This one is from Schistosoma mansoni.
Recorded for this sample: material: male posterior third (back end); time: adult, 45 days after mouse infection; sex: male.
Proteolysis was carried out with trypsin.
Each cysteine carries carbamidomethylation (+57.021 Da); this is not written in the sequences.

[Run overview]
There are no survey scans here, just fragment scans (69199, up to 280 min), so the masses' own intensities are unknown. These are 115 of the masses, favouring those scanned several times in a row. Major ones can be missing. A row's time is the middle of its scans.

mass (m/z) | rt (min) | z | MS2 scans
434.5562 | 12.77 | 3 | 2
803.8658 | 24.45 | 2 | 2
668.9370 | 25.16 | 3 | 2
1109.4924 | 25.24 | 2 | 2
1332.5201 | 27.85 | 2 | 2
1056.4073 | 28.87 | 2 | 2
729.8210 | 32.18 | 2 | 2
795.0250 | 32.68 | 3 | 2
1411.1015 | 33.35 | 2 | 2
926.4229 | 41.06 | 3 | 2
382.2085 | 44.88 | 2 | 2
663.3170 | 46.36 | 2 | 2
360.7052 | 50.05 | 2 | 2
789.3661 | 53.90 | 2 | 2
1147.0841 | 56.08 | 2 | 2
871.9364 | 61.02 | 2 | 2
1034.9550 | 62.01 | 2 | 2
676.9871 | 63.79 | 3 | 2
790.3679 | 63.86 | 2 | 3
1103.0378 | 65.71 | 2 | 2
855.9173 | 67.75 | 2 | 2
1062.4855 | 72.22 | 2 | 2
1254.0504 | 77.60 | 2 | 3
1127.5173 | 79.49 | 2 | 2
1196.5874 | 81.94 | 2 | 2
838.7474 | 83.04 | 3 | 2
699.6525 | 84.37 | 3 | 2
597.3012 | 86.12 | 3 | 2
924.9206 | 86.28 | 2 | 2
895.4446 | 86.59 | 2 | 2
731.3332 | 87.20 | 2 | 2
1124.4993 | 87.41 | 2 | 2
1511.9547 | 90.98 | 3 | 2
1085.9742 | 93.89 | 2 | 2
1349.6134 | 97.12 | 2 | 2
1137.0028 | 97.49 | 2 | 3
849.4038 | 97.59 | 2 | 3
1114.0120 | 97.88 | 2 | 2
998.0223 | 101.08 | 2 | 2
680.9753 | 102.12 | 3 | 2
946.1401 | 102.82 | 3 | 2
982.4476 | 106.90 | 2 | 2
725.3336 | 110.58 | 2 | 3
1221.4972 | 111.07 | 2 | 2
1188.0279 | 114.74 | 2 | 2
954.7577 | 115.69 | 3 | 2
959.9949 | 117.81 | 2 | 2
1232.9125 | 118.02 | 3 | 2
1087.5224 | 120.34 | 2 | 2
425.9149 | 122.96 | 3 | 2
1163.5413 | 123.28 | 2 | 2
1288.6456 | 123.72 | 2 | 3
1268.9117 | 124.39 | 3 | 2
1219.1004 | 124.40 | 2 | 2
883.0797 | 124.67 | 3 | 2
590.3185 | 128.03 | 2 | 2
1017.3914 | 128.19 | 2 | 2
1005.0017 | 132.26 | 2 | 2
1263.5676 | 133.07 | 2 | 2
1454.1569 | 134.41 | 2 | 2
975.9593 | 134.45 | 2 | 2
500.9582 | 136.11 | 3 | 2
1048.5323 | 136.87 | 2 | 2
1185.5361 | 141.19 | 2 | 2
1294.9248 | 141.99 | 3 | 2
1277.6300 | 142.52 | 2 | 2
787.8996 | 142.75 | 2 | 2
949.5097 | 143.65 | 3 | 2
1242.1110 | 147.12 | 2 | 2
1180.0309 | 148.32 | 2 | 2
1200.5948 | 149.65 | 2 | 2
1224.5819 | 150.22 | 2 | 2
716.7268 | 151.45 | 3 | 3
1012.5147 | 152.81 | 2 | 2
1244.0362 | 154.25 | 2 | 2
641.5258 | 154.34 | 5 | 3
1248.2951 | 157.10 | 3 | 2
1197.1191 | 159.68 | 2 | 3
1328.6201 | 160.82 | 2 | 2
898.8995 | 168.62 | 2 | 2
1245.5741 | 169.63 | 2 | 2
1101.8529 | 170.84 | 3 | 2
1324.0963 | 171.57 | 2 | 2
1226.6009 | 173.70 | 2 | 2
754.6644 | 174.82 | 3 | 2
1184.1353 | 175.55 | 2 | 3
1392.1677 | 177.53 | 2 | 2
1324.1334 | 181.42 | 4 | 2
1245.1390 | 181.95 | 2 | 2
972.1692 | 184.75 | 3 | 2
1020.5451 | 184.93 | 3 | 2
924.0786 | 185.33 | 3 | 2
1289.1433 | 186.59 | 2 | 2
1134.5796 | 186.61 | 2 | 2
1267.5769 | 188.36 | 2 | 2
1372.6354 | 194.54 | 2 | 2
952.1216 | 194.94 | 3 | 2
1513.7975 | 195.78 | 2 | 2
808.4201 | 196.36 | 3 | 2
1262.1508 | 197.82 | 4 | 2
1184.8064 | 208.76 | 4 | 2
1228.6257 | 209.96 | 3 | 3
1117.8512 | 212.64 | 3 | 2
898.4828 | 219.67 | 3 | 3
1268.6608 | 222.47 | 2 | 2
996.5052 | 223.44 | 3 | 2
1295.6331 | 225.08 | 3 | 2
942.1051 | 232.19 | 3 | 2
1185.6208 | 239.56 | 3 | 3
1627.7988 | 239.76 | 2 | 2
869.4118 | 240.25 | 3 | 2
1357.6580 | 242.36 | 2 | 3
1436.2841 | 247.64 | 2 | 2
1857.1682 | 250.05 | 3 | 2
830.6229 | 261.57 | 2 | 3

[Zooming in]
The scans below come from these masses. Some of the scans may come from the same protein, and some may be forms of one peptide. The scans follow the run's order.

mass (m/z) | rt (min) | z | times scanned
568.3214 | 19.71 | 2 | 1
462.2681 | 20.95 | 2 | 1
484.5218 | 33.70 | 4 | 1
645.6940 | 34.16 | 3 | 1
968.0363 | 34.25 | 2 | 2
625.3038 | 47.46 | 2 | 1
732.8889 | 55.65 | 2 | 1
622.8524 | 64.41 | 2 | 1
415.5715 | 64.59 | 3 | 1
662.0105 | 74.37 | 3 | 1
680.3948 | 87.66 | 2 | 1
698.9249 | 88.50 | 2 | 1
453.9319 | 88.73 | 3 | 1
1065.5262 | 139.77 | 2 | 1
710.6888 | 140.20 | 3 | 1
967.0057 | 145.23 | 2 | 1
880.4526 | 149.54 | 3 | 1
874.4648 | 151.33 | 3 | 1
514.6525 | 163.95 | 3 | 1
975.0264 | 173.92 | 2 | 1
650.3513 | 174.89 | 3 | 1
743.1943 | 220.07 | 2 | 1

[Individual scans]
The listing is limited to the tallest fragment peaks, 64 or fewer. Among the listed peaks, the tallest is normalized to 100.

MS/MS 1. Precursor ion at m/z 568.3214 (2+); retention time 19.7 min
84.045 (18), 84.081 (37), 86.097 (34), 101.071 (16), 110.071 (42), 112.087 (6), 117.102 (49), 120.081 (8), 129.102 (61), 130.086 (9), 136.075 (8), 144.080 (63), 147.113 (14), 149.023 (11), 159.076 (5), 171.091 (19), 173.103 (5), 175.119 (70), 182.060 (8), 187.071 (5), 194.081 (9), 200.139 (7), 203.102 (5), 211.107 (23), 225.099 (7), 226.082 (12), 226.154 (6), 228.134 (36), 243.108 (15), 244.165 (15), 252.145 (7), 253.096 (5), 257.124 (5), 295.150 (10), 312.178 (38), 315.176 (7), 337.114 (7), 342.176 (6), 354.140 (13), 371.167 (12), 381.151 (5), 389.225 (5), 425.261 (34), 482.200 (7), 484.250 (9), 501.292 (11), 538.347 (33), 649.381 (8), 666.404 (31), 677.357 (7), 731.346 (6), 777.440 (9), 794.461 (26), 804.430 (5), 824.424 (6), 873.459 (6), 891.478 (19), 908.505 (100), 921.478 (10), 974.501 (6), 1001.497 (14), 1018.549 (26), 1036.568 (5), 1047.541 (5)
Proposed peptide: VQNQQLLHR
Assignment confidence: firm
Could also be: none
Protein: Putative methionyl-tRNA synthetase (G4V705)
Fragment ions: 84.045 [imm Q-NH3], 86.097 [imm L/I], 101.071 [imm Q], 110.071 [imm H], 112.087 [imm R-NH3], 175.119 [y(1)], 200.139 [a(2)], 211.107 [b(2)-NH3], 228.134 [b(2)], 243.108 [internal QN], 257.124 [internal QQ], 295.150 [y(2)-NH3], 312.178 [y(2)], 342.176 [b(3)], 371.167 [internal QNQ], 389.225 [y(6)-NH3 2+], 425.261 [y(3)], 484.250 [internal NQQL], 538.347 [y(4)], 649.381 [y(5)-NH3], 666.404 [y(5)], 777.440 [y(6)-NH3], 794.461 [y(6)], 891.478 [y(7)-NH3], 908.505 [y(7)], 1036.568 [y(8)]

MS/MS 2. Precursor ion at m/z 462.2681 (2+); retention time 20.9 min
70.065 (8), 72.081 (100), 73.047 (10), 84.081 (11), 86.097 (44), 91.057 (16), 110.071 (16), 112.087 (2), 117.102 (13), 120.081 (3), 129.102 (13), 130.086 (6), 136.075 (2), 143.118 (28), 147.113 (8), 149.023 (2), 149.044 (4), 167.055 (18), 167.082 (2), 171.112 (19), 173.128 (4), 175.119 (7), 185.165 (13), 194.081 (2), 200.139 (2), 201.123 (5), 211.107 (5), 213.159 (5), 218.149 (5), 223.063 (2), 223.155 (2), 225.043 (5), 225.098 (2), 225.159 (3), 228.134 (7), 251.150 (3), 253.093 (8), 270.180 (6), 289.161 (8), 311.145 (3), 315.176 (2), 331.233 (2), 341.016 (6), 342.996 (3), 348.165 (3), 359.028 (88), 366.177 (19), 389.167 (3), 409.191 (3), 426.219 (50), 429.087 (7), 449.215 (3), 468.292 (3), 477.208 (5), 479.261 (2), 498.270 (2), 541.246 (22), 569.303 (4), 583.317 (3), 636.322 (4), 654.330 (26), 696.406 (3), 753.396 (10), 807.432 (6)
Proposed peptide: VQIDHIAK
Assignment confidence: firm
Could also be: none
Protein: 26S proteasome subunit S9, putative (A0A3Q0KGQ2)
Fragment ions: 72.081 [imm V], 84.081 [imm K-NH3], 86.097 [imm L/I], 110.071 [imm H], 129.102 [y(1)-H2O], 130.086 [y(1)-NH3], 147.113 [y(1)], 200.139 [a(2)], 201.123 [y(2)-NH3], 211.107 [b(2)-NH3], 218.149 [y(2)], 228.134 [b(2)], 331.233 [y(3)], 366.177 [internal IDH], 468.292 [y(4)], 479.261 [internal IDHI], 583.317 [y(5)], 696.406 [y(6)], 807.432 [y(7)-NH3]
Probably co-isolated: GLVLDHGGR/2 at m/z 462.26, with 171.112 [b(2)], 175.119 [y(1)], 270.180 [b(3)], 289.161 [y(3)], 426.219 [y(4)], 541.246 [y(5)], 654.330 [y(6)], 753.396 [y(7)]

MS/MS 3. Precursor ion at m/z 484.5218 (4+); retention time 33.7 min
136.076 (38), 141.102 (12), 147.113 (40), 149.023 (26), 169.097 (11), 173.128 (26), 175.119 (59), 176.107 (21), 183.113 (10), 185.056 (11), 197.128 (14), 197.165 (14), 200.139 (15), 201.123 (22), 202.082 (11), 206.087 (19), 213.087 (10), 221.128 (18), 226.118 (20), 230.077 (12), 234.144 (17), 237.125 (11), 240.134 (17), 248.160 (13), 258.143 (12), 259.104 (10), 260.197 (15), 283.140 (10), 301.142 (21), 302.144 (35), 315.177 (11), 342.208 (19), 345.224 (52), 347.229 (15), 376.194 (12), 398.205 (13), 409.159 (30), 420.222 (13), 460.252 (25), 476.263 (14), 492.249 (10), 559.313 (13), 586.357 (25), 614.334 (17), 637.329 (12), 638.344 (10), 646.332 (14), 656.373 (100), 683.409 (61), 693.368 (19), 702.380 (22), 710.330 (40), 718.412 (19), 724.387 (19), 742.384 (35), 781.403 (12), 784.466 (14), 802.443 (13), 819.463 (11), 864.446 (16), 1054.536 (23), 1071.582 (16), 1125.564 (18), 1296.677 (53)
Proposed peptide: KIPDGKPQSAEKPVDIGR
Assignment confidence: firm
Could also be: none
Protein: Putative methionyl-tRNA synthetase (G4V705)
Fragment ions: 175.119 [y(1)], 345.224 [y(3)], 398.205 [internal PDGK], 460.252 [y(4)], 476.263 [b(9) 2+], 559.313 [y(5)], 656.373 [y(6)], 784.466 [y(7)], 1071.582 [y(10)], 1296.677 [y(12)]

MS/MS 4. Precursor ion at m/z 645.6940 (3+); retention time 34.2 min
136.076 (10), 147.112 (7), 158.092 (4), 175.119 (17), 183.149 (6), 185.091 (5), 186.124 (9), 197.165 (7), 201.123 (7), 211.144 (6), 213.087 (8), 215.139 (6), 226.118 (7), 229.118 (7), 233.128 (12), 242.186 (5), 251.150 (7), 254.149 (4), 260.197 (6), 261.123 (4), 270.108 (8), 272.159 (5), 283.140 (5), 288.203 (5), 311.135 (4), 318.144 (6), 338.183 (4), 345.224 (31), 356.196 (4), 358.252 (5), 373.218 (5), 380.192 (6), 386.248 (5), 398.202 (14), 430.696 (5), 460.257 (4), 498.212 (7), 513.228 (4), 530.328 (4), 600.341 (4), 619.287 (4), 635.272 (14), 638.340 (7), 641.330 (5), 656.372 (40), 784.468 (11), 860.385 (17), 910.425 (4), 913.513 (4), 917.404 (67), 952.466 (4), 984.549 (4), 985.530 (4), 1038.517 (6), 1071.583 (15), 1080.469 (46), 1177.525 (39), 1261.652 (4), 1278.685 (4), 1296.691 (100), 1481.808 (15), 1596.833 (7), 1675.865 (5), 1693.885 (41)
The same neutral mass as scan 3, in a different charge state and at about the same time. Shared peaks include that scan's y(1), y(3), y(4), y(6), y(7), y(10) and y(12).
Proposed peptide: KIPDGKPQSAEKPVDIGR
Assignment confidence: firm
Could also be: none
Protein: Putative methionyl-tRNA synthetase (G4V705)
Fragment ions: 158.092 [y(1)-NH3], 175.119 [y(1)], 183.149 [internal IP-CO], 185.091 [internal PD-CO], 186.124 [internal GK], 201.123 [internal DI-CO], 211.144 [internal IP], 213.087 [internal PD], 226.118 [internal PQ], 229.118 [internal DI], 242.186 [b(2)], 270.108 [internal PDG], 345.224 [y(3)], 398.202 [internal PDGK], 460.257 [y(4)], 513.228 [internal PQSAE], 656.372 [y(6)], 784.468 [y(7)], 913.513 [y(8)], 984.549 [y(9)], 1071.583 [y(10)], 1278.685 [y(12)-H2O], 1296.691 [y(12)], 1481.808 [y(14)], 1596.833 [y(15)], 1675.865 [y(16)-H2O], 1693.885 [y(16)]

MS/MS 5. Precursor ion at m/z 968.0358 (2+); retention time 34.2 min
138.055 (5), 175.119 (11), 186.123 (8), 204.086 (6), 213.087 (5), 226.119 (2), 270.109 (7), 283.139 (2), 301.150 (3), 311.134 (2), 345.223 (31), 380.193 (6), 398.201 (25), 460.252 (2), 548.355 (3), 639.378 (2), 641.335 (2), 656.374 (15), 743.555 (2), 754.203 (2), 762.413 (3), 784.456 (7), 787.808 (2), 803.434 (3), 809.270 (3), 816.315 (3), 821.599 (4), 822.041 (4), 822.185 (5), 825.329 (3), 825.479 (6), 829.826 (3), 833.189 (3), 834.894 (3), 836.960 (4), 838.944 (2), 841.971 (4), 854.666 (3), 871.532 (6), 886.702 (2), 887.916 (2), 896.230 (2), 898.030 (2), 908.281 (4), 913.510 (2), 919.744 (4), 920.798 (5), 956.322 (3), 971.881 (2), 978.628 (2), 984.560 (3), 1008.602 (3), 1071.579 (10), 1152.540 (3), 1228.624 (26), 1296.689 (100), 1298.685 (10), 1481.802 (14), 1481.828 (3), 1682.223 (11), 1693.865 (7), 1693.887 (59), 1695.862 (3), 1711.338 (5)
Same neutral mass as scan 3, in a different charge state. Shared peaks include scan 3's y(1), y(3), y(4), y(6), y(10) and y(12).
Proposed peptide: KIPDGKPQSAEKPVDIGR
Assignment confidence: firm
Could also be: none
Protein: Putative methionyl-tRNA synthetase (G4V705)
Fragment ions: 175.119 [y(1)], 186.123 [internal GK], 213.087 [internal PD], 226.119 [internal PQ], 270.109 [internal PDG], 301.150 [internal DGK], 345.223 [y(3)], 398.201 [internal PDGK], 460.252 [y(4)], 639.378 [b(6)], 656.374 [y(6)], 838.944 [y(16)-NH3 2+], 913.510 [y(8)], 1071.579 [y(10)], 1296.689 [y(12)], 1481.802 [y(14)], 1693.887 [y(16)]

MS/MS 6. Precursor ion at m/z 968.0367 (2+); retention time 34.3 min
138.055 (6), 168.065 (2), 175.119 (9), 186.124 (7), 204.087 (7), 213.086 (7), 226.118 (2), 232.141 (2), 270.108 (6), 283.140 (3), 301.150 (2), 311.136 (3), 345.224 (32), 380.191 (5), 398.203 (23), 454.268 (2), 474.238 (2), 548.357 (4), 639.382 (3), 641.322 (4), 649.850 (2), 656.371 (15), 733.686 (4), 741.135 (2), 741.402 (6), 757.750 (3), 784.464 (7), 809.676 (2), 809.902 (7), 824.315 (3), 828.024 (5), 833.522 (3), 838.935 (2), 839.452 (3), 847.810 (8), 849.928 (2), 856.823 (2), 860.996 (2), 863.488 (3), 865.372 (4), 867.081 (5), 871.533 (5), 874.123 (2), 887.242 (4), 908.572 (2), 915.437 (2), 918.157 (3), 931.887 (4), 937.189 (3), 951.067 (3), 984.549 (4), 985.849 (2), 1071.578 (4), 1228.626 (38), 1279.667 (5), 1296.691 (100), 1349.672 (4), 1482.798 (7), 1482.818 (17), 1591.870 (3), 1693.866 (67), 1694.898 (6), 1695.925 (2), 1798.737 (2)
The same neutral mass as scan 3, at another charge. Recurring here: that scan's y(1), y(3), y(6), y(7), y(10) and y(12).
Proposed peptide: KIPDGKPQSAEKPVDIGR
Assignment confidence: firm
Could also be: none
Protein: Putative methionyl-tRNA synthetase (G4V705)
Fragment ions: 175.119 [y(1)], 186.124 [internal GK], 213.086 [internal PD], 226.118 [internal PQ], 232.141 [y(2)], 270.108 [internal PDG], 301.150 [internal DGK], 345.224 [y(3)], 398.203 [internal PDGK], 454.268 [b(4)], 639.382 [b(6)], 641.322 [internal PQSAEK], 656.371 [y(6)], 741.402 [y(14) 2+], 784.464 [y(7)], 838.935 [y(16)-NH3 2+], 984.549 [y(9)], 1071.578 [y(10)], 1279.667 [y(12)-NH3], 1296.691 [y(12)]

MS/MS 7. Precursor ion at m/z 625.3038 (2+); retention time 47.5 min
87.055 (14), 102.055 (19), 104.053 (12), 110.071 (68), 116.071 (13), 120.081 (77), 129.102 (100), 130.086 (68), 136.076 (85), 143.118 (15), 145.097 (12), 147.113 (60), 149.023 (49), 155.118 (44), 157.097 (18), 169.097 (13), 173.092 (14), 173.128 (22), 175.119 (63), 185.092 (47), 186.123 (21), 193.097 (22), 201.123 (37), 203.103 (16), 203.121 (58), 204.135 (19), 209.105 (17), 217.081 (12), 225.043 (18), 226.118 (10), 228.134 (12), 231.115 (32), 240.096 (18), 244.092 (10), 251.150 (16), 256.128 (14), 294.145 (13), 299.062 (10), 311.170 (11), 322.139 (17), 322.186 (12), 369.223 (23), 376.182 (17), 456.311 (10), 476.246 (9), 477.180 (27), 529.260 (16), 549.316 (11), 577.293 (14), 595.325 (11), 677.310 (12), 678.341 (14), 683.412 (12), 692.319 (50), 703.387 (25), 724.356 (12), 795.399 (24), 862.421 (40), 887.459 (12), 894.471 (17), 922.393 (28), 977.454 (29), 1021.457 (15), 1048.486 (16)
Proposed peptide: TTANGIYCPPR
Assignment confidence: firm
Could also be: none
Protein: 26S proteasome subunit S9, putative (A0A3Q0KGQ2)
Fragment ions: 87.055 [imm N], 136.076 [imm Y], 175.119 [y(1)], 185.092 [b(2)-H2O], 203.103 [b(2)], 256.128 [b(3)-H2O], 369.223 [y(3)], 529.260 [y(4)], 692.319 [y(5)], 862.421 [y(7)]
Probably co-isolated: VMVGGMSDVNDK/2 at m/z 626.29, with 147.113 [y(1)], 231.115 [b(2)], 376.182 [y(3)], 677.310 [y(6)], 922.393 [y(9)], 1021.457 [y(10)]

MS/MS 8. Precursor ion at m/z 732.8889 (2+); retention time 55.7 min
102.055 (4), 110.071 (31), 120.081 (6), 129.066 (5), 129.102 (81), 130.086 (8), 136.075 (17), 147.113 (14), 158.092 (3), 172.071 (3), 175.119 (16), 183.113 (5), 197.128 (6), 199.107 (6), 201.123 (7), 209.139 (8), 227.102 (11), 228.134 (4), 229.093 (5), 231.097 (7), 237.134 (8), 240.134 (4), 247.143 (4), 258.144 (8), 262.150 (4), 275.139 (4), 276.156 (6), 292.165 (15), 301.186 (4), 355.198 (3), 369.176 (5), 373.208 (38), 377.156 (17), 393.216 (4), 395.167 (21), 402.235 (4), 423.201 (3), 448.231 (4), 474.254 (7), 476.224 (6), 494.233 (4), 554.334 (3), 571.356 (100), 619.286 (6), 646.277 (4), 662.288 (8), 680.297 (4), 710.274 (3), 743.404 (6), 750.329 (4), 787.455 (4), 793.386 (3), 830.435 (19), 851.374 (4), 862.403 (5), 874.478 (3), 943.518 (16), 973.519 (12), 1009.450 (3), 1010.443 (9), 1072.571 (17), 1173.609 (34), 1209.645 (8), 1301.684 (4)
Proposed peptide: YKTELSGDPVISR
Assignment confidence: firm
Could also be: none
Protein: 26S proteasome subunit S9, putative (A0A3Q0KGQ2)
Fragment ions: 102.055 [imm E], 136.075 [imm Y], 158.092 [y(1)-NH3], 175.119 [y(1)], 240.134 [internal LSG-H2O], 258.144 [internal LSG], 262.150 [y(2)], 275.139 [b(2)-NH3], 292.165 [b(2)], 369.176 [internal GDPV], 393.216 [b(3)], 554.334 [y(5)-NH3], 571.356 [y(5)], 743.404 [y(7)], 830.435 [y(8)], 943.518 [y(9)], 1072.571 [y(10)], 1173.609 [y(11)]
Probably co-isolated: LNGGLGTTMGCTGPK/2 at m/z 732.35, with 147.113 [y(1)], 228.134 [b(2)], 301.186 [y(3)], 402.235 [y(4)], 619.286 [y(6)], 750.329 [y(7)], 851.374 [y(8)]

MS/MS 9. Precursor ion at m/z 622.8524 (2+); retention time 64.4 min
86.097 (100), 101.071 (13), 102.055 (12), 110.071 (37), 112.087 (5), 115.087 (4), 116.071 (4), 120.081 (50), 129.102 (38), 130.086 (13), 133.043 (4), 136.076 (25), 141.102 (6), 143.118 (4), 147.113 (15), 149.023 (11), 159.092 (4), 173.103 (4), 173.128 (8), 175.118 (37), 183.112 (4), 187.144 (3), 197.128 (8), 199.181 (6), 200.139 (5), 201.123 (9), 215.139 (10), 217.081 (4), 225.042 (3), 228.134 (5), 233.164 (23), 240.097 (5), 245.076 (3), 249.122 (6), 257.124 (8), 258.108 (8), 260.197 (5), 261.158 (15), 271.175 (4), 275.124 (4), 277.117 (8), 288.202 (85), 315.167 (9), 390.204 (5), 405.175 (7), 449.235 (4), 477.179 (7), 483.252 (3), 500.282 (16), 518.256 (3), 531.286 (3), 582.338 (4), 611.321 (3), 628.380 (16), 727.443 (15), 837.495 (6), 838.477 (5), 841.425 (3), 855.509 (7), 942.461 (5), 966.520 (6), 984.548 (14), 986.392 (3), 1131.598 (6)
Proposed peptide: IFEQVKPDLR
Assignment confidence: firm
Could also be: none
Protein: Putative methionyl-tRNA synthetase (G4V705)
Fragment ions: 86.097 [imm L/I], 101.071 [imm Q], 102.055 [imm E], 112.087 [imm R-NH3], 120.081 [imm F], 175.118 [y(1)], 200.139 [internal QV-CO], 228.134 [internal QV], 233.164 [a(2)], 240.097 [internal EQ-H2O], 249.122 [internal FE-CO], 258.108 [internal EQ], 261.158 [b(2)], 271.175 [y(2)-NH3], 277.117 [internal FE], 288.202 [y(2)], 390.204 [b(3)], 405.175 [internal FEQ], 483.252 [y(4)-NH3], 500.282 [y(4)], 518.256 [b(4)], 628.380 [y(5)], 727.443 [y(6)], 837.495 [y(7)-H2O], 838.477 [y(7)-NH3], 855.509 [y(7)], 966.520 [y(8)-H2O], 984.548 [y(8)], 1131.598 [y(9)]

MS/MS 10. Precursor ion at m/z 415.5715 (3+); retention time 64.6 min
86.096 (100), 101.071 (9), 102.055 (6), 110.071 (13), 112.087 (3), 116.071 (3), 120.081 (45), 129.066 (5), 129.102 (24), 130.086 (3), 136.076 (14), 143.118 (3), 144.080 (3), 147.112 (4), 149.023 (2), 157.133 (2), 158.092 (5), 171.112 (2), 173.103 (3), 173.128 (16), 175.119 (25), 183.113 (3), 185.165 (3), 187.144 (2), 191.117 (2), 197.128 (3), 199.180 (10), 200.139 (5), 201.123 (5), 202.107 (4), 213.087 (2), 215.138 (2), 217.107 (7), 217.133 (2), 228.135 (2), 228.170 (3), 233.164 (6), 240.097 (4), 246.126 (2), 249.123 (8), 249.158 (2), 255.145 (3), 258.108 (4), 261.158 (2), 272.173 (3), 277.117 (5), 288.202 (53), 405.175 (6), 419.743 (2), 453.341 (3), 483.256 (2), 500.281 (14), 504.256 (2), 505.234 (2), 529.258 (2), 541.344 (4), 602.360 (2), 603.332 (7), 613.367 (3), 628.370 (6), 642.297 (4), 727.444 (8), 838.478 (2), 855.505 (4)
The same neutral mass as scan 9, at another charge and at about the same time. The peaks in common include that scan's b(2), y(1), y(2), y(4), y(5), y(6) and y(7).
Proposed peptide: IFEQVKPDLR
Assignment confidence: firm
Could also be: none
Protein: Putative methionyl-tRNA synthetase (G4V705)
Fragment ions: 86.096 [imm L/I], 101.071 [imm Q], 102.055 [imm E], 112.087 [imm R-NH3], 120.081 [imm F], 158.092 [y(1)-NH3], 175.119 [y(1)], 200.139 [internal QV-CO], 213.087 [internal PD], 228.135 [internal QV], 228.170 [internal VK], 233.164 [a(2)], 240.097 [internal EQ-H2O], 249.123 [internal FE-CO], 258.108 [internal EQ], 261.158 [b(2)], 277.117 [internal FE], 288.202 [y(2)], 405.175 [internal FEQ], 419.743 [y(7)-NH3 2+], 483.256 [y(4)-NH3], 500.281 [y(4)], 628.370 [y(5)], 727.444 [y(6)], 838.478 [y(7)-NH3], 855.505 [y(7)]

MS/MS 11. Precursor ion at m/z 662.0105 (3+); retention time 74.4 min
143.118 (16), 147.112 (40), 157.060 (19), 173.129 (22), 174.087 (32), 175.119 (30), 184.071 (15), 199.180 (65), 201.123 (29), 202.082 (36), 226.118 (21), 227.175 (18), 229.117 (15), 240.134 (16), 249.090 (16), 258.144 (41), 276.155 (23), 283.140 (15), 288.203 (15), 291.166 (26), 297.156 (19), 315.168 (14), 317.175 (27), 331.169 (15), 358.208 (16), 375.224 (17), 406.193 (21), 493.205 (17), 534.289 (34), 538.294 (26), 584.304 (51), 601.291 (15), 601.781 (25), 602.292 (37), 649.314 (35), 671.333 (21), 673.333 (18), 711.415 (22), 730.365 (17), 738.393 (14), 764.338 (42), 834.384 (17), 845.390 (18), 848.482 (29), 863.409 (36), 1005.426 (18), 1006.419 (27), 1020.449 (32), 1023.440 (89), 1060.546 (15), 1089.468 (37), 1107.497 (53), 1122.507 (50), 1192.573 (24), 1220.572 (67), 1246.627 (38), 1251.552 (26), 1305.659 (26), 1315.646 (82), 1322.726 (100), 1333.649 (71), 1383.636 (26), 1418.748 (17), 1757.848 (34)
Proposed peptide: IIDVNRHPDADSLYVEK
Assignment confidence: firm
Could also be: none
Protein: Putative methionyl-tRNA synthetase (G4V705)
Fragment ions: 147.112 [y(1)], 199.180 [a(2)], 227.175 [b(2)], 258.144 [y(2)-H2O], 276.155 [y(2)], 375.224 [y(3)], 538.294 [y(4)], 711.415 [b(6)], 738.393 [y(6)], 848.482 [b(7)], 1060.546 [b(9)], 1246.627 [b(11)], 1305.659 [a(12)], 1315.646 [b(12)-H2O], 1333.649 [b(12)], 1757.848 [y(15)]

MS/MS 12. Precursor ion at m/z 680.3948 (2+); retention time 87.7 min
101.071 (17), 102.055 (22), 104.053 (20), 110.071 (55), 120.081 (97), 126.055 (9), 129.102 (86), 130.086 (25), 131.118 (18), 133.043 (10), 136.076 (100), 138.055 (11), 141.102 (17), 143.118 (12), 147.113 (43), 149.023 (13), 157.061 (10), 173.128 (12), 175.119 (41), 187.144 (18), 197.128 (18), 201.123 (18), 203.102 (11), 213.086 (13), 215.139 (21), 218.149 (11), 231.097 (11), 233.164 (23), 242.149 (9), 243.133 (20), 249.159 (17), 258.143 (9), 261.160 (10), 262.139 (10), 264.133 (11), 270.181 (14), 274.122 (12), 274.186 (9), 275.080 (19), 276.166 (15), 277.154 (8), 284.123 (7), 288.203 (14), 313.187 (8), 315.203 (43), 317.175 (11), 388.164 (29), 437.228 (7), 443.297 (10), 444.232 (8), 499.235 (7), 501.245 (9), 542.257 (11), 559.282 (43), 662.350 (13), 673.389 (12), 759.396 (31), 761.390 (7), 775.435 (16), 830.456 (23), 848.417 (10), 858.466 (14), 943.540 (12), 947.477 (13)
Proposed peptide: VGIFLCNLKPAK
Assignment confidence: firm
Could also be: none
Protein: Putative methionyl-tRNA synthetase (G4V705)
Fragment ions: 120.081 [imm F], 129.102 [a(2)], 130.086 [y(1)-NH3], 133.043 [imm C(cam)], 147.113 [y(1)], 201.123 [y(2)-NH3], 218.149 [y(2)], 270.181 [b(3)], 315.203 [y(3)], 388.164 [internal LCN], 443.297 [y(4)], 501.245 [internal LCNL], 830.456 [y(7)], 943.540 [y(8)]

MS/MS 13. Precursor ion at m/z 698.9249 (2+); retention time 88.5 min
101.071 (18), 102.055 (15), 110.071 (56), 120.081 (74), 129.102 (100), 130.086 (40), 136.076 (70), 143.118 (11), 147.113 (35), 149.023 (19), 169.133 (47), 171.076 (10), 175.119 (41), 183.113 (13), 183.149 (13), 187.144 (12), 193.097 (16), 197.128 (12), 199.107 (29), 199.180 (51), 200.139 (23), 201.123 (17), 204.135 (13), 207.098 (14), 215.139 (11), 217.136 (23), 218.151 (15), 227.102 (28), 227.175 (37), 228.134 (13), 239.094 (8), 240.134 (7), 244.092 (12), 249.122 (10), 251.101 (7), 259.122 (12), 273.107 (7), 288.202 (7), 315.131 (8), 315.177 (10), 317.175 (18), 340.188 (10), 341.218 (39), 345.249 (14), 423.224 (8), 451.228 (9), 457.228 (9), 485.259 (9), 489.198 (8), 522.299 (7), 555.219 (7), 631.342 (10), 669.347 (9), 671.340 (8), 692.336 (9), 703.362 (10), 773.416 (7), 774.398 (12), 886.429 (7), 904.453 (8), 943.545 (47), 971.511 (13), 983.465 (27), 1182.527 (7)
Proposed peptide: LINIPLETVEKK
Assignment confidence: good
Could also be: none
Protein: 26S proteasome subunit S9, putative (A0A3Q0KGQ2)
Fragment ions: 102.055 [imm E], 129.102 [y(1)-H2O], 130.086 [y(1)-NH3], 147.113 [y(1)], 199.180 [a(2)], 227.175 [b(2)], 341.218 [b(3)], 943.545 [y(8)]

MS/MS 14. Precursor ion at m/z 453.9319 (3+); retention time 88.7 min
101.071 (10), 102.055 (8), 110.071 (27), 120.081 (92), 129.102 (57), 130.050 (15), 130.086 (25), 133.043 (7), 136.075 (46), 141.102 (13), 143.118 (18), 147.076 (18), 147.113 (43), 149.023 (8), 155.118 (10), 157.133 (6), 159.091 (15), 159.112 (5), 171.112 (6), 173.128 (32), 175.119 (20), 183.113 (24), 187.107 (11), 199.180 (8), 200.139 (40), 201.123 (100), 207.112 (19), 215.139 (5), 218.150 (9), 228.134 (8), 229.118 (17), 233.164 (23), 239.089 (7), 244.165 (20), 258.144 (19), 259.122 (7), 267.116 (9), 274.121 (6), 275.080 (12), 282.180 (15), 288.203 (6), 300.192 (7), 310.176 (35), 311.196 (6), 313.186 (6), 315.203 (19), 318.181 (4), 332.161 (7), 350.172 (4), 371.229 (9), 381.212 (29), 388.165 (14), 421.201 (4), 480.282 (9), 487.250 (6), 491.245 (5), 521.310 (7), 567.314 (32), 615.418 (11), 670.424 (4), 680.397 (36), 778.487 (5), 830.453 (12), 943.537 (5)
Same neutral mass as scan 12, at another charge. The peaks in common include that scan's y(1), y(2), y(3), y(7) and y(8).
Proposed peptide: VGIFLCNLKPAK
Assignment confidence: firm
Could also be: none
Protein: Putative methionyl-tRNA synthetase (G4V705)
Fragment ions: 120.081 [imm F], 129.102 [a(2)], 130.086 [y(1)-NH3], 133.043 [imm C(cam)], 147.113 [y(1)], 200.139 [y(2)-H2O], 201.123 [y(2)-NH3], 218.150 [y(2)], 315.203 [y(3)], 318.181 [internal GIF], 388.165 [internal LCN], 670.424 [y(6)], 680.397 [p 2+], 830.453 [y(7)], 943.537 [y(8)]

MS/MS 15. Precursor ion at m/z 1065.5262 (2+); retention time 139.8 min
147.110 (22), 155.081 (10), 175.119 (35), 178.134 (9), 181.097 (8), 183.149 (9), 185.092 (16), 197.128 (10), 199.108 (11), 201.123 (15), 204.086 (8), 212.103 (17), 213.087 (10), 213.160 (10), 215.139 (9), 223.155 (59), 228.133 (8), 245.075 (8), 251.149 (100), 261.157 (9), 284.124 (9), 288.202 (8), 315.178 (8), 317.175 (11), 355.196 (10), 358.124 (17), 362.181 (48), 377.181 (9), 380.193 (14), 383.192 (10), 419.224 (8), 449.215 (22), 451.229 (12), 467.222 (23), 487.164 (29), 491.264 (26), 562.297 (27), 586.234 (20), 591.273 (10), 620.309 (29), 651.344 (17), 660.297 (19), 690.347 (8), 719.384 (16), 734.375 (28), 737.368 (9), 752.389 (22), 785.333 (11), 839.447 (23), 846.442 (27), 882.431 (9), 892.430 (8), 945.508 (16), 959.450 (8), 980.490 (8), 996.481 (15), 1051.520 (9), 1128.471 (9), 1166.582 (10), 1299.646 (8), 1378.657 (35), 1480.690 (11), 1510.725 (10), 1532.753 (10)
Proposed peptide: HLESIATPDAVNYVEACLK
Assignment confidence: firm
Could also be: none
Protein: Putative methionyl-tRNA synthetase (G4V705)
Fragment ions: 147.110 [y(1)], 181.097 [internal TP-H2O], 185.092 [internal PD-CO], 199.108 [internal TP], 201.123 [internal SI], 213.087 [internal PD], 223.155 [a(2)], 251.149 [b(2)], 284.124 [internal PDA], 362.181 [b(3)-H2O], 377.181 [internal VNY], 380.193 [b(3)], 383.192 [internal PDAV], 449.215 [b(4)-H2O], 467.222 [b(4)], 491.264 [y(4)], 562.297 [b(5)-H2O], 620.309 [y(5)], 651.344 [b(6)], 660.297 [internal PDAVNY], 719.384 [y(6)], 734.375 [b(7)-H2O], 752.389 [b(7)], 882.431 [y(7)], 996.481 [y(8)], 1166.582 [y(10)], 1378.657 [y(12)], 1510.725 [b(14)], 1532.753 [y(14)-H2O]

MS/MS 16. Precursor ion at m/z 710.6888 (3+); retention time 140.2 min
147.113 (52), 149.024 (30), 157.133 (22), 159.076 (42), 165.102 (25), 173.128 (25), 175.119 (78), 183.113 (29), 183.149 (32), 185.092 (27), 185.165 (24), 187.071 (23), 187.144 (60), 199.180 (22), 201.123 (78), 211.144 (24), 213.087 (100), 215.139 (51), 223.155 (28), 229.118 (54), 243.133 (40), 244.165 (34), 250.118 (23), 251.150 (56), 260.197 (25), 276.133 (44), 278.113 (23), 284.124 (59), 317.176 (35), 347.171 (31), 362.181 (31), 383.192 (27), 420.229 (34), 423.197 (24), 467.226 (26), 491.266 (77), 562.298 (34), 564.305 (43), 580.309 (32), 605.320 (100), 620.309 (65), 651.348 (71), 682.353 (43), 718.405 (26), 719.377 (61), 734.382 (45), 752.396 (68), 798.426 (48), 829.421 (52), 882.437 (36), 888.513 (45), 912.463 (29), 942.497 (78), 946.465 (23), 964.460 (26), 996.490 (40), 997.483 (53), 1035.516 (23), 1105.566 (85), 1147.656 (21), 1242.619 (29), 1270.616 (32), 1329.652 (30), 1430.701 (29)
The same neutral mass as scan 15, at another charge and at about the same time. Recurring here: scan 15's b(6), b(7), y(1), y(4), y(5), y(6), y(7) and y(8).
Proposed peptide: HLESIATPDAVNYVEACLK
Assignment confidence: firm
Could also be: none
Protein: Putative methionyl-tRNA synthetase (G4V705)
Fragment ions: 147.113 [y(1)], 223.155 [a(2)], 251.150 [b(2)], 260.197 [y(2)], 284.124 [internal PDA], 317.176 [b(6)-H2O 2+], 362.181 [b(3)-H2O], 383.192 [internal PDAV], 420.229 [y(3)], 467.226 [b(4)], 491.266 [y(4)], 562.298 [b(5)-H2O], 580.309 [b(5)], 620.309 [y(5)], 651.348 [b(6)], 719.377 [y(6)], 734.382 [b(7)-H2O], 752.396 [b(7)], 882.437 [y(7)], 946.465 [b(9)-H2O], 996.490 [y(8)], 1035.516 [b(10)]

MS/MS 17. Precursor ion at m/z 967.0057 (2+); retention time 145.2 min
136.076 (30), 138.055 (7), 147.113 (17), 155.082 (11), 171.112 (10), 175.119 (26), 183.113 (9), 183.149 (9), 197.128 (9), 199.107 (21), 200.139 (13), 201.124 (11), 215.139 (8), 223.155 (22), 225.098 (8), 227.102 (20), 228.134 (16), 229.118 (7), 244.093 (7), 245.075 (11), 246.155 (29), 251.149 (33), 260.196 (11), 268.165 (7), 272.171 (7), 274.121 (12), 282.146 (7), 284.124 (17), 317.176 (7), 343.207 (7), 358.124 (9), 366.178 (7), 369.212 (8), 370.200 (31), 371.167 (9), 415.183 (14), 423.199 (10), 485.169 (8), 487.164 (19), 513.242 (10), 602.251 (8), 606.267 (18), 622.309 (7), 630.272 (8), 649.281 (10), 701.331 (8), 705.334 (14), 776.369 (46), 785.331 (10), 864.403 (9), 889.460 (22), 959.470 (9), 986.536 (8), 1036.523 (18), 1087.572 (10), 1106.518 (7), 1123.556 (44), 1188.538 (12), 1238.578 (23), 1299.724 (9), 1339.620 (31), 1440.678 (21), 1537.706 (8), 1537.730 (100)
Proposed peptide: HLHSFYDTLFGQNLLK
Assignment confidence: good
Could also be: none
Protein: 26S proteasome subunit S9, putative (A0A3Q0KGQ2)
Fragment ions: 136.076 [imm Y], 147.113 [y(1)], 223.155 [a(2)], 251.149 [b(2)], 260.196 [y(2)], 370.200 [b(3)-H2O], 622.309 [b(5)], 889.460 [y(15)-H2O 2+]

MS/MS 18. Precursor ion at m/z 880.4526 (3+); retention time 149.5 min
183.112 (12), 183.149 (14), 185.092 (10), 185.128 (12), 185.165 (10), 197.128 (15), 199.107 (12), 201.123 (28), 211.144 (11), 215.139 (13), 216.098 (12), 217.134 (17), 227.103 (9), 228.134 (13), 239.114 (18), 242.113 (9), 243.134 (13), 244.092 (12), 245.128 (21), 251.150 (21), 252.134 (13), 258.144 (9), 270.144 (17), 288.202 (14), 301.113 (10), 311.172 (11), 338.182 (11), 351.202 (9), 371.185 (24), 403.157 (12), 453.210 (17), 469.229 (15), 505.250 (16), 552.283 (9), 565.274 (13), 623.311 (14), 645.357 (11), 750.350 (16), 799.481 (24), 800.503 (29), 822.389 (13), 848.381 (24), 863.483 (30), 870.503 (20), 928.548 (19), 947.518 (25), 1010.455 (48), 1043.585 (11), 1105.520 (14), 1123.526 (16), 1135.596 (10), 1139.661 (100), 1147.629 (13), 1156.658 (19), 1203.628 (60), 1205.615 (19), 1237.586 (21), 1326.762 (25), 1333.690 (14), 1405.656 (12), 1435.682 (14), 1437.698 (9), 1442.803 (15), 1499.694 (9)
Proposed peptide: LSQM(+15.99)ILDNEHN(+0.98)GILDQGSGVLVLR at M+1
Assignment confidence: fair
Could also be: LSQM(+15.99)ILDN(+0.98)EHNGILDQGSGVLVLR at M+1 [speculative]
Protein: 26S proteasome subunit S9, putative (A0A3Q0KGQ2)
Fragment ions (top candidate): 183.112 [b(2)-H2O], 201.123 [b(2)], 288.202 [y(2)], 301.113 [internal DQG], 311.172 [b(3)-H2O], 800.503 [y(8)], 928.548 [y(9)], 1043.585 [y(10)], 1139.661 [y(11)-NH3], 1156.658 [y(11)], 1326.762 [y(13)]

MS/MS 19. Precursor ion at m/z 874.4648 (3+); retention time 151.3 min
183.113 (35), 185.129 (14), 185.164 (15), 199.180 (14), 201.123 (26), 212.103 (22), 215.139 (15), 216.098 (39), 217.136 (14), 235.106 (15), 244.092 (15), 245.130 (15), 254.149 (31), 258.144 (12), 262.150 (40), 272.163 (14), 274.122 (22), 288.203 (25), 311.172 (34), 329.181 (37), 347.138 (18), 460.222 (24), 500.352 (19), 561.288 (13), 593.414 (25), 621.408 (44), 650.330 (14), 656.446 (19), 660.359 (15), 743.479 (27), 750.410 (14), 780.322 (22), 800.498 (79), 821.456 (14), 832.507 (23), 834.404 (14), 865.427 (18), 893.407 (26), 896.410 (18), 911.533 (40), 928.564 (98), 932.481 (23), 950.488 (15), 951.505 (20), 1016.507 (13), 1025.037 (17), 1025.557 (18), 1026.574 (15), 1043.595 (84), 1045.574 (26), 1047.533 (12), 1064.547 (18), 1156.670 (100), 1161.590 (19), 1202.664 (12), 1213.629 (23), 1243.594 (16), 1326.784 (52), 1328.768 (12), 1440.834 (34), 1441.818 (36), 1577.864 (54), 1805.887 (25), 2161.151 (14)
Proposed peptide: LSQMILDNEHNGILDQGSGVLVLR
Assignment confidence: firm
Could also be: none
Protein: 26S proteasome subunit S9, putative (A0A3Q0KGQ2)
Fragment ions: 183.113 [b(2)-H2O], 201.123 [b(2)], 216.098 [internal SQ], 217.136 [internal MI-CO], 244.092 [internal NE], 245.130 [internal MI], 288.203 [y(2)], 311.172 [b(3)-H2O], 329.181 [b(3)], 347.138 [internal SQM], 460.222 [b(4)], 500.352 [y(4)], 656.446 [y(6)], 743.479 [y(7)], 800.498 [y(8)], 911.533 [y(9)-NH3], 928.564 [y(9)], 1025.037 [y(19) 2+], 1043.595 [y(10)], 1156.670 [y(11)], 1326.784 [y(13)], 1440.834 [y(14)], 1577.864 [y(15)]

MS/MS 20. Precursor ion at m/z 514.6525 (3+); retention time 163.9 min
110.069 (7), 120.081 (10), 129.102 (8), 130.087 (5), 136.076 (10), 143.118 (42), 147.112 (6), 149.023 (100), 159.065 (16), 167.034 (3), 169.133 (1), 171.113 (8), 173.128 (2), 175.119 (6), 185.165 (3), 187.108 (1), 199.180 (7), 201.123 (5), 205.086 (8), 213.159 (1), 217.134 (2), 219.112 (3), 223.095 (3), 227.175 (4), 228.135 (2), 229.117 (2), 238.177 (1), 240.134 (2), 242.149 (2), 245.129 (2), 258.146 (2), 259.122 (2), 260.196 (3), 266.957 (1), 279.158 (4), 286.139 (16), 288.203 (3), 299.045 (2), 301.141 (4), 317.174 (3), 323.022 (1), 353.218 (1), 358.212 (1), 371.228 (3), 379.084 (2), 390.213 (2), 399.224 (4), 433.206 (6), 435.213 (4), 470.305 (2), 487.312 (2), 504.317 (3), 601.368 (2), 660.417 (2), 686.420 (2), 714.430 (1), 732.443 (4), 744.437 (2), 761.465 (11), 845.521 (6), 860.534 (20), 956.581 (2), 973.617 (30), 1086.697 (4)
Proposed peptide: GLGDLILVTRPFLK
Assignment confidence: firm
Could also be: none
Protein: 26S proteasome subunit S9, putative (A0A3Q0KGQ2)
Fragment ions: 120.081 [imm F], 129.102 [y(1)-H2O], 130.087 [y(1)-NH3], 143.118 [a(2)], 147.112 [y(1)], 171.113 [b(2)], 228.135 [b(3)], 260.196 [y(2)], 286.139 [internal LGD], 358.212 [internal PFL], 399.224 [internal LGDL], 470.305 [internal LVTR], 487.312 [y(8) 2+], 504.317 [y(4)], 660.417 [y(5)], 686.420 [y(12) 2+], 744.437 [y(6)-NH3], 761.465 [y(6)], 860.534 [y(7)], 956.581 [y(8)-NH3], 973.617 [y(8)], 1086.697 [y(9)]

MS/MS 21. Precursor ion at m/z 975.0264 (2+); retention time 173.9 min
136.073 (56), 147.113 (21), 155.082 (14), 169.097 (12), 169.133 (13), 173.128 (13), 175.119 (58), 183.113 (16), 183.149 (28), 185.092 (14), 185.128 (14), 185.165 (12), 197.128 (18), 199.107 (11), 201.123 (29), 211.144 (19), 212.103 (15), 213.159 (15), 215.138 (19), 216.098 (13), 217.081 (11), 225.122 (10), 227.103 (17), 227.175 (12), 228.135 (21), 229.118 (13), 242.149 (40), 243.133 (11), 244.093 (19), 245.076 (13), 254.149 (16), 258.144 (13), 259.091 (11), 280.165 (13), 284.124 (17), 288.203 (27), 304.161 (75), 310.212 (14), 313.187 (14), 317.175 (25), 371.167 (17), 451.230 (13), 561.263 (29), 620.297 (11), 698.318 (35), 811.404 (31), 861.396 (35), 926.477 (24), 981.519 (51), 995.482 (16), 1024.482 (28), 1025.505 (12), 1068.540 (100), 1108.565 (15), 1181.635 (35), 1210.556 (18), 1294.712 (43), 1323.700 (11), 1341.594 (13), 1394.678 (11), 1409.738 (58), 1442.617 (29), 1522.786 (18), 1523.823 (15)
Proposed peptide: LQANLDLLSGILHAADER
Assignment confidence: firm
Could also be: none
Protein: 26S proteasome subunit S9, putative (A0A3Q0KGQ2)
Fragment ions: 175.119 [y(1)], 225.122 [b(2)-NH3], 242.149 [b(2)], 258.144 [internal LSG], 304.161 [y(2)], 313.187 [b(3)], 561.263 [y(5)], 698.318 [y(6)], 811.404 [y(7)], 981.519 [y(9)], 1068.540 [y(10)], 1181.635 [y(11)], 1294.712 [y(12)], 1409.738 [y(13)]

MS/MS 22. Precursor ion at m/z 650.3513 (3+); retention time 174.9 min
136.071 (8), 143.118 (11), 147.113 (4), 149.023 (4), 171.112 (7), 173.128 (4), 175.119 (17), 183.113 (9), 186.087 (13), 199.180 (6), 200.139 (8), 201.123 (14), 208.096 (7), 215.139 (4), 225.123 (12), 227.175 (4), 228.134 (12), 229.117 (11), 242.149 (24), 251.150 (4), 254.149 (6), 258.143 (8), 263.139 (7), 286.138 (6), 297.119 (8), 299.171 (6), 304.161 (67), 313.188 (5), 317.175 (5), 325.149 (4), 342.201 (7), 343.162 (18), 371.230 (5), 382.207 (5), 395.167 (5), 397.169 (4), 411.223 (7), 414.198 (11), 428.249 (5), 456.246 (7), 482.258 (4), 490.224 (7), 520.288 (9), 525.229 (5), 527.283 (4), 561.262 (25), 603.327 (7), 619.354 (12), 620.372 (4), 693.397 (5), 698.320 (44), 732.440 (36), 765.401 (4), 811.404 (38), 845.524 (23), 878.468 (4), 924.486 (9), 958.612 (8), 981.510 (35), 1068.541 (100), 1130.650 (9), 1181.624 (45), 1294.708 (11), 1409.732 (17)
Same neutral mass as scan 21, at another charge. The peaks in common include that scan's y(5), y(6), y(7), y(9), y(10), y(11), y(12) and y(13).
Proposed peptide: LQANLDLLSGILHAADER
Assignment confidence: firm
Could also be: none
Protein: 26S proteasome subunit S9, putative (A0A3Q0KGQ2)
Fragment ions: 143.118 [internal GI-CO], 171.112 [internal GI], 173.128 [internal LS-CO], 175.119 [y(1)], 183.113 [internal LS-H2O], 186.087 [internal AN], 199.180 [internal LL-CO], 200.139 [internal NL-CO], 201.123 [internal LS], 225.123 [b(2)-NH3], 227.175 [internal LL], 228.134 [internal NL], 229.117 [internal LD], 242.149 [b(2)], 251.150 [internal LH], 258.143 [internal LSG], 299.171 [internal ANL], 304.161 [y(2)], 313.188 [b(3)], 342.201 [internal LDL], 343.162 [internal NLD], 371.230 [internal LLSG], 395.167 [internal HAAD], 414.198 [internal ANLD], 456.246 [internal NLDL], 482.258 [y(9)-H2O 2+], 490.224 [y(4)], 561.262 [y(5)], 698.320 [y(6)], 811.404 [y(7)], 924.486 [y(8)], 981.510 [y(9)], 1068.541 [y(10)], 1181.624 [y(11)], 1294.708 [y(12)], 1409.732 [y(13)]

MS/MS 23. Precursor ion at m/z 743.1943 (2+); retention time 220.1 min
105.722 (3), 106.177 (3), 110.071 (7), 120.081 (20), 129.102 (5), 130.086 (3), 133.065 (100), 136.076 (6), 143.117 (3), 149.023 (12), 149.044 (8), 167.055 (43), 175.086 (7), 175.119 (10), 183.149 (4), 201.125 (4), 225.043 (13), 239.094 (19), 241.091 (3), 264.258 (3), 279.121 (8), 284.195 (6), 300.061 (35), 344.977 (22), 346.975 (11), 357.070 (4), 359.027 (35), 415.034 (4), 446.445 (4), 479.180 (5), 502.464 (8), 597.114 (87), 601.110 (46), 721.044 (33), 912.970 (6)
Proposed peptide: no peptide assigned

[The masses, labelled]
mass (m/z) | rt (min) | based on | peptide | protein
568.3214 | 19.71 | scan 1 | VQNQQLLHR | Putative methionyl-tRNA synthetase (G4V705)
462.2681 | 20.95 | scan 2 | VQIDHIAK | 26S proteasome subunit S9, putative (A0A3Q0KGQ2)
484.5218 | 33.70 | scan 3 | KIPDGKPQSAEKPVDIGR | Putative methionyl-tRNA synthetase (G4V705)
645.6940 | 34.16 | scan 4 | KIPDGKPQSAEKPVDIGR | Putative methionyl-tRNA synthetase (G4V705)
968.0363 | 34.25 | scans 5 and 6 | KIPDGKPQSAEKPVDIGR | Putative methionyl-tRNA synthetase (G4V705)
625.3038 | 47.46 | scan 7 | TTANGIYCPPR | 26S proteasome subunit S9, putative (A0A3Q0KGQ2)
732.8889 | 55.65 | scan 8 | YKTELSGDPVISR | 26S proteasome subunit S9, putative (A0A3Q0KGQ2)
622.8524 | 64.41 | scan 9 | IFEQVKPDLR | Putative methionyl-tRNA synthetase (G4V705)
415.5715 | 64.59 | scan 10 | IFEQVKPDLR | Putative methionyl-tRNA synthetase (G4V705)
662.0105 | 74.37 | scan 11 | IIDVNRHPDADSLYVEK | Putative methionyl-tRNA synthetase (G4V705)
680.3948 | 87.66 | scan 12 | VGIFLCNLKPAK | Putative methionyl-tRNA synthetase (G4V705)
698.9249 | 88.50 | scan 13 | LINIPLETVEKK | 26S proteasome subunit S9, putative (A0A3Q0KGQ2)
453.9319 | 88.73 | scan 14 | VGIFLCNLKPAK | Putative methionyl-tRNA synthetase (G4V705)
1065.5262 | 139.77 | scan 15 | HLESIATPDAVNYVEACLK | Putative methionyl-tRNA synthetase (G4V705)
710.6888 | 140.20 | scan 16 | HLESIATPDAVNYVEACLK | Putative methionyl-tRNA synthetase (G4V705)
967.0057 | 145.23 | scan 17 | HLHSFYDTLFGQNLLK | 26S proteasome subunit S9, putative (A0A3Q0KGQ2)
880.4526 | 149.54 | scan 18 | LSQM(+15.99)ILDNEHN(+0.98)GILDQGSGVLVLR at M+1 (uncertain) | 26S proteasome subunit S9, putative (A0A3Q0KGQ2)
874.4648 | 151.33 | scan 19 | LSQMILDNEHNGILDQGSGVLVLR | 26S proteasome subunit S9, putative (A0A3Q0KGQ2)
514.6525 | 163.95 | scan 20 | GLGDLILVTRPFLK | 26S proteasome subunit S9, putative (A0A3Q0KGQ2)
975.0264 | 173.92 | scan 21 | LQANLDLLSGILHAADER | 26S proteasome subunit S9, putative (A0A3Q0KGQ2)
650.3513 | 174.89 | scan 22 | LQANLDLLSGILHAADER | 26S proteasome subunit S9, putative (A0A3Q0KGQ2)
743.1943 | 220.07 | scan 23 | unassigned | -

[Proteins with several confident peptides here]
- Scans 1, 3, 4, 5, 6, 9, 10, 11, 12, 14, 15 and 16: 6 peptides of Putative methionyl-tRNA synthetase (G4V705). These scans cover residues 14-41, 118-135, 143-159, 187-198 and 254-263 of its 298 residues.
- Scans 2, 7, 8, 13, 17, 18, 19, 20, 21 and 22: 8 peptides of 26S proteasome subunit S9, putative (A0A3Q0KGQ2). These scans cover residues 58-71, 188-216, 302-330 and 338-381 of its 415 residues.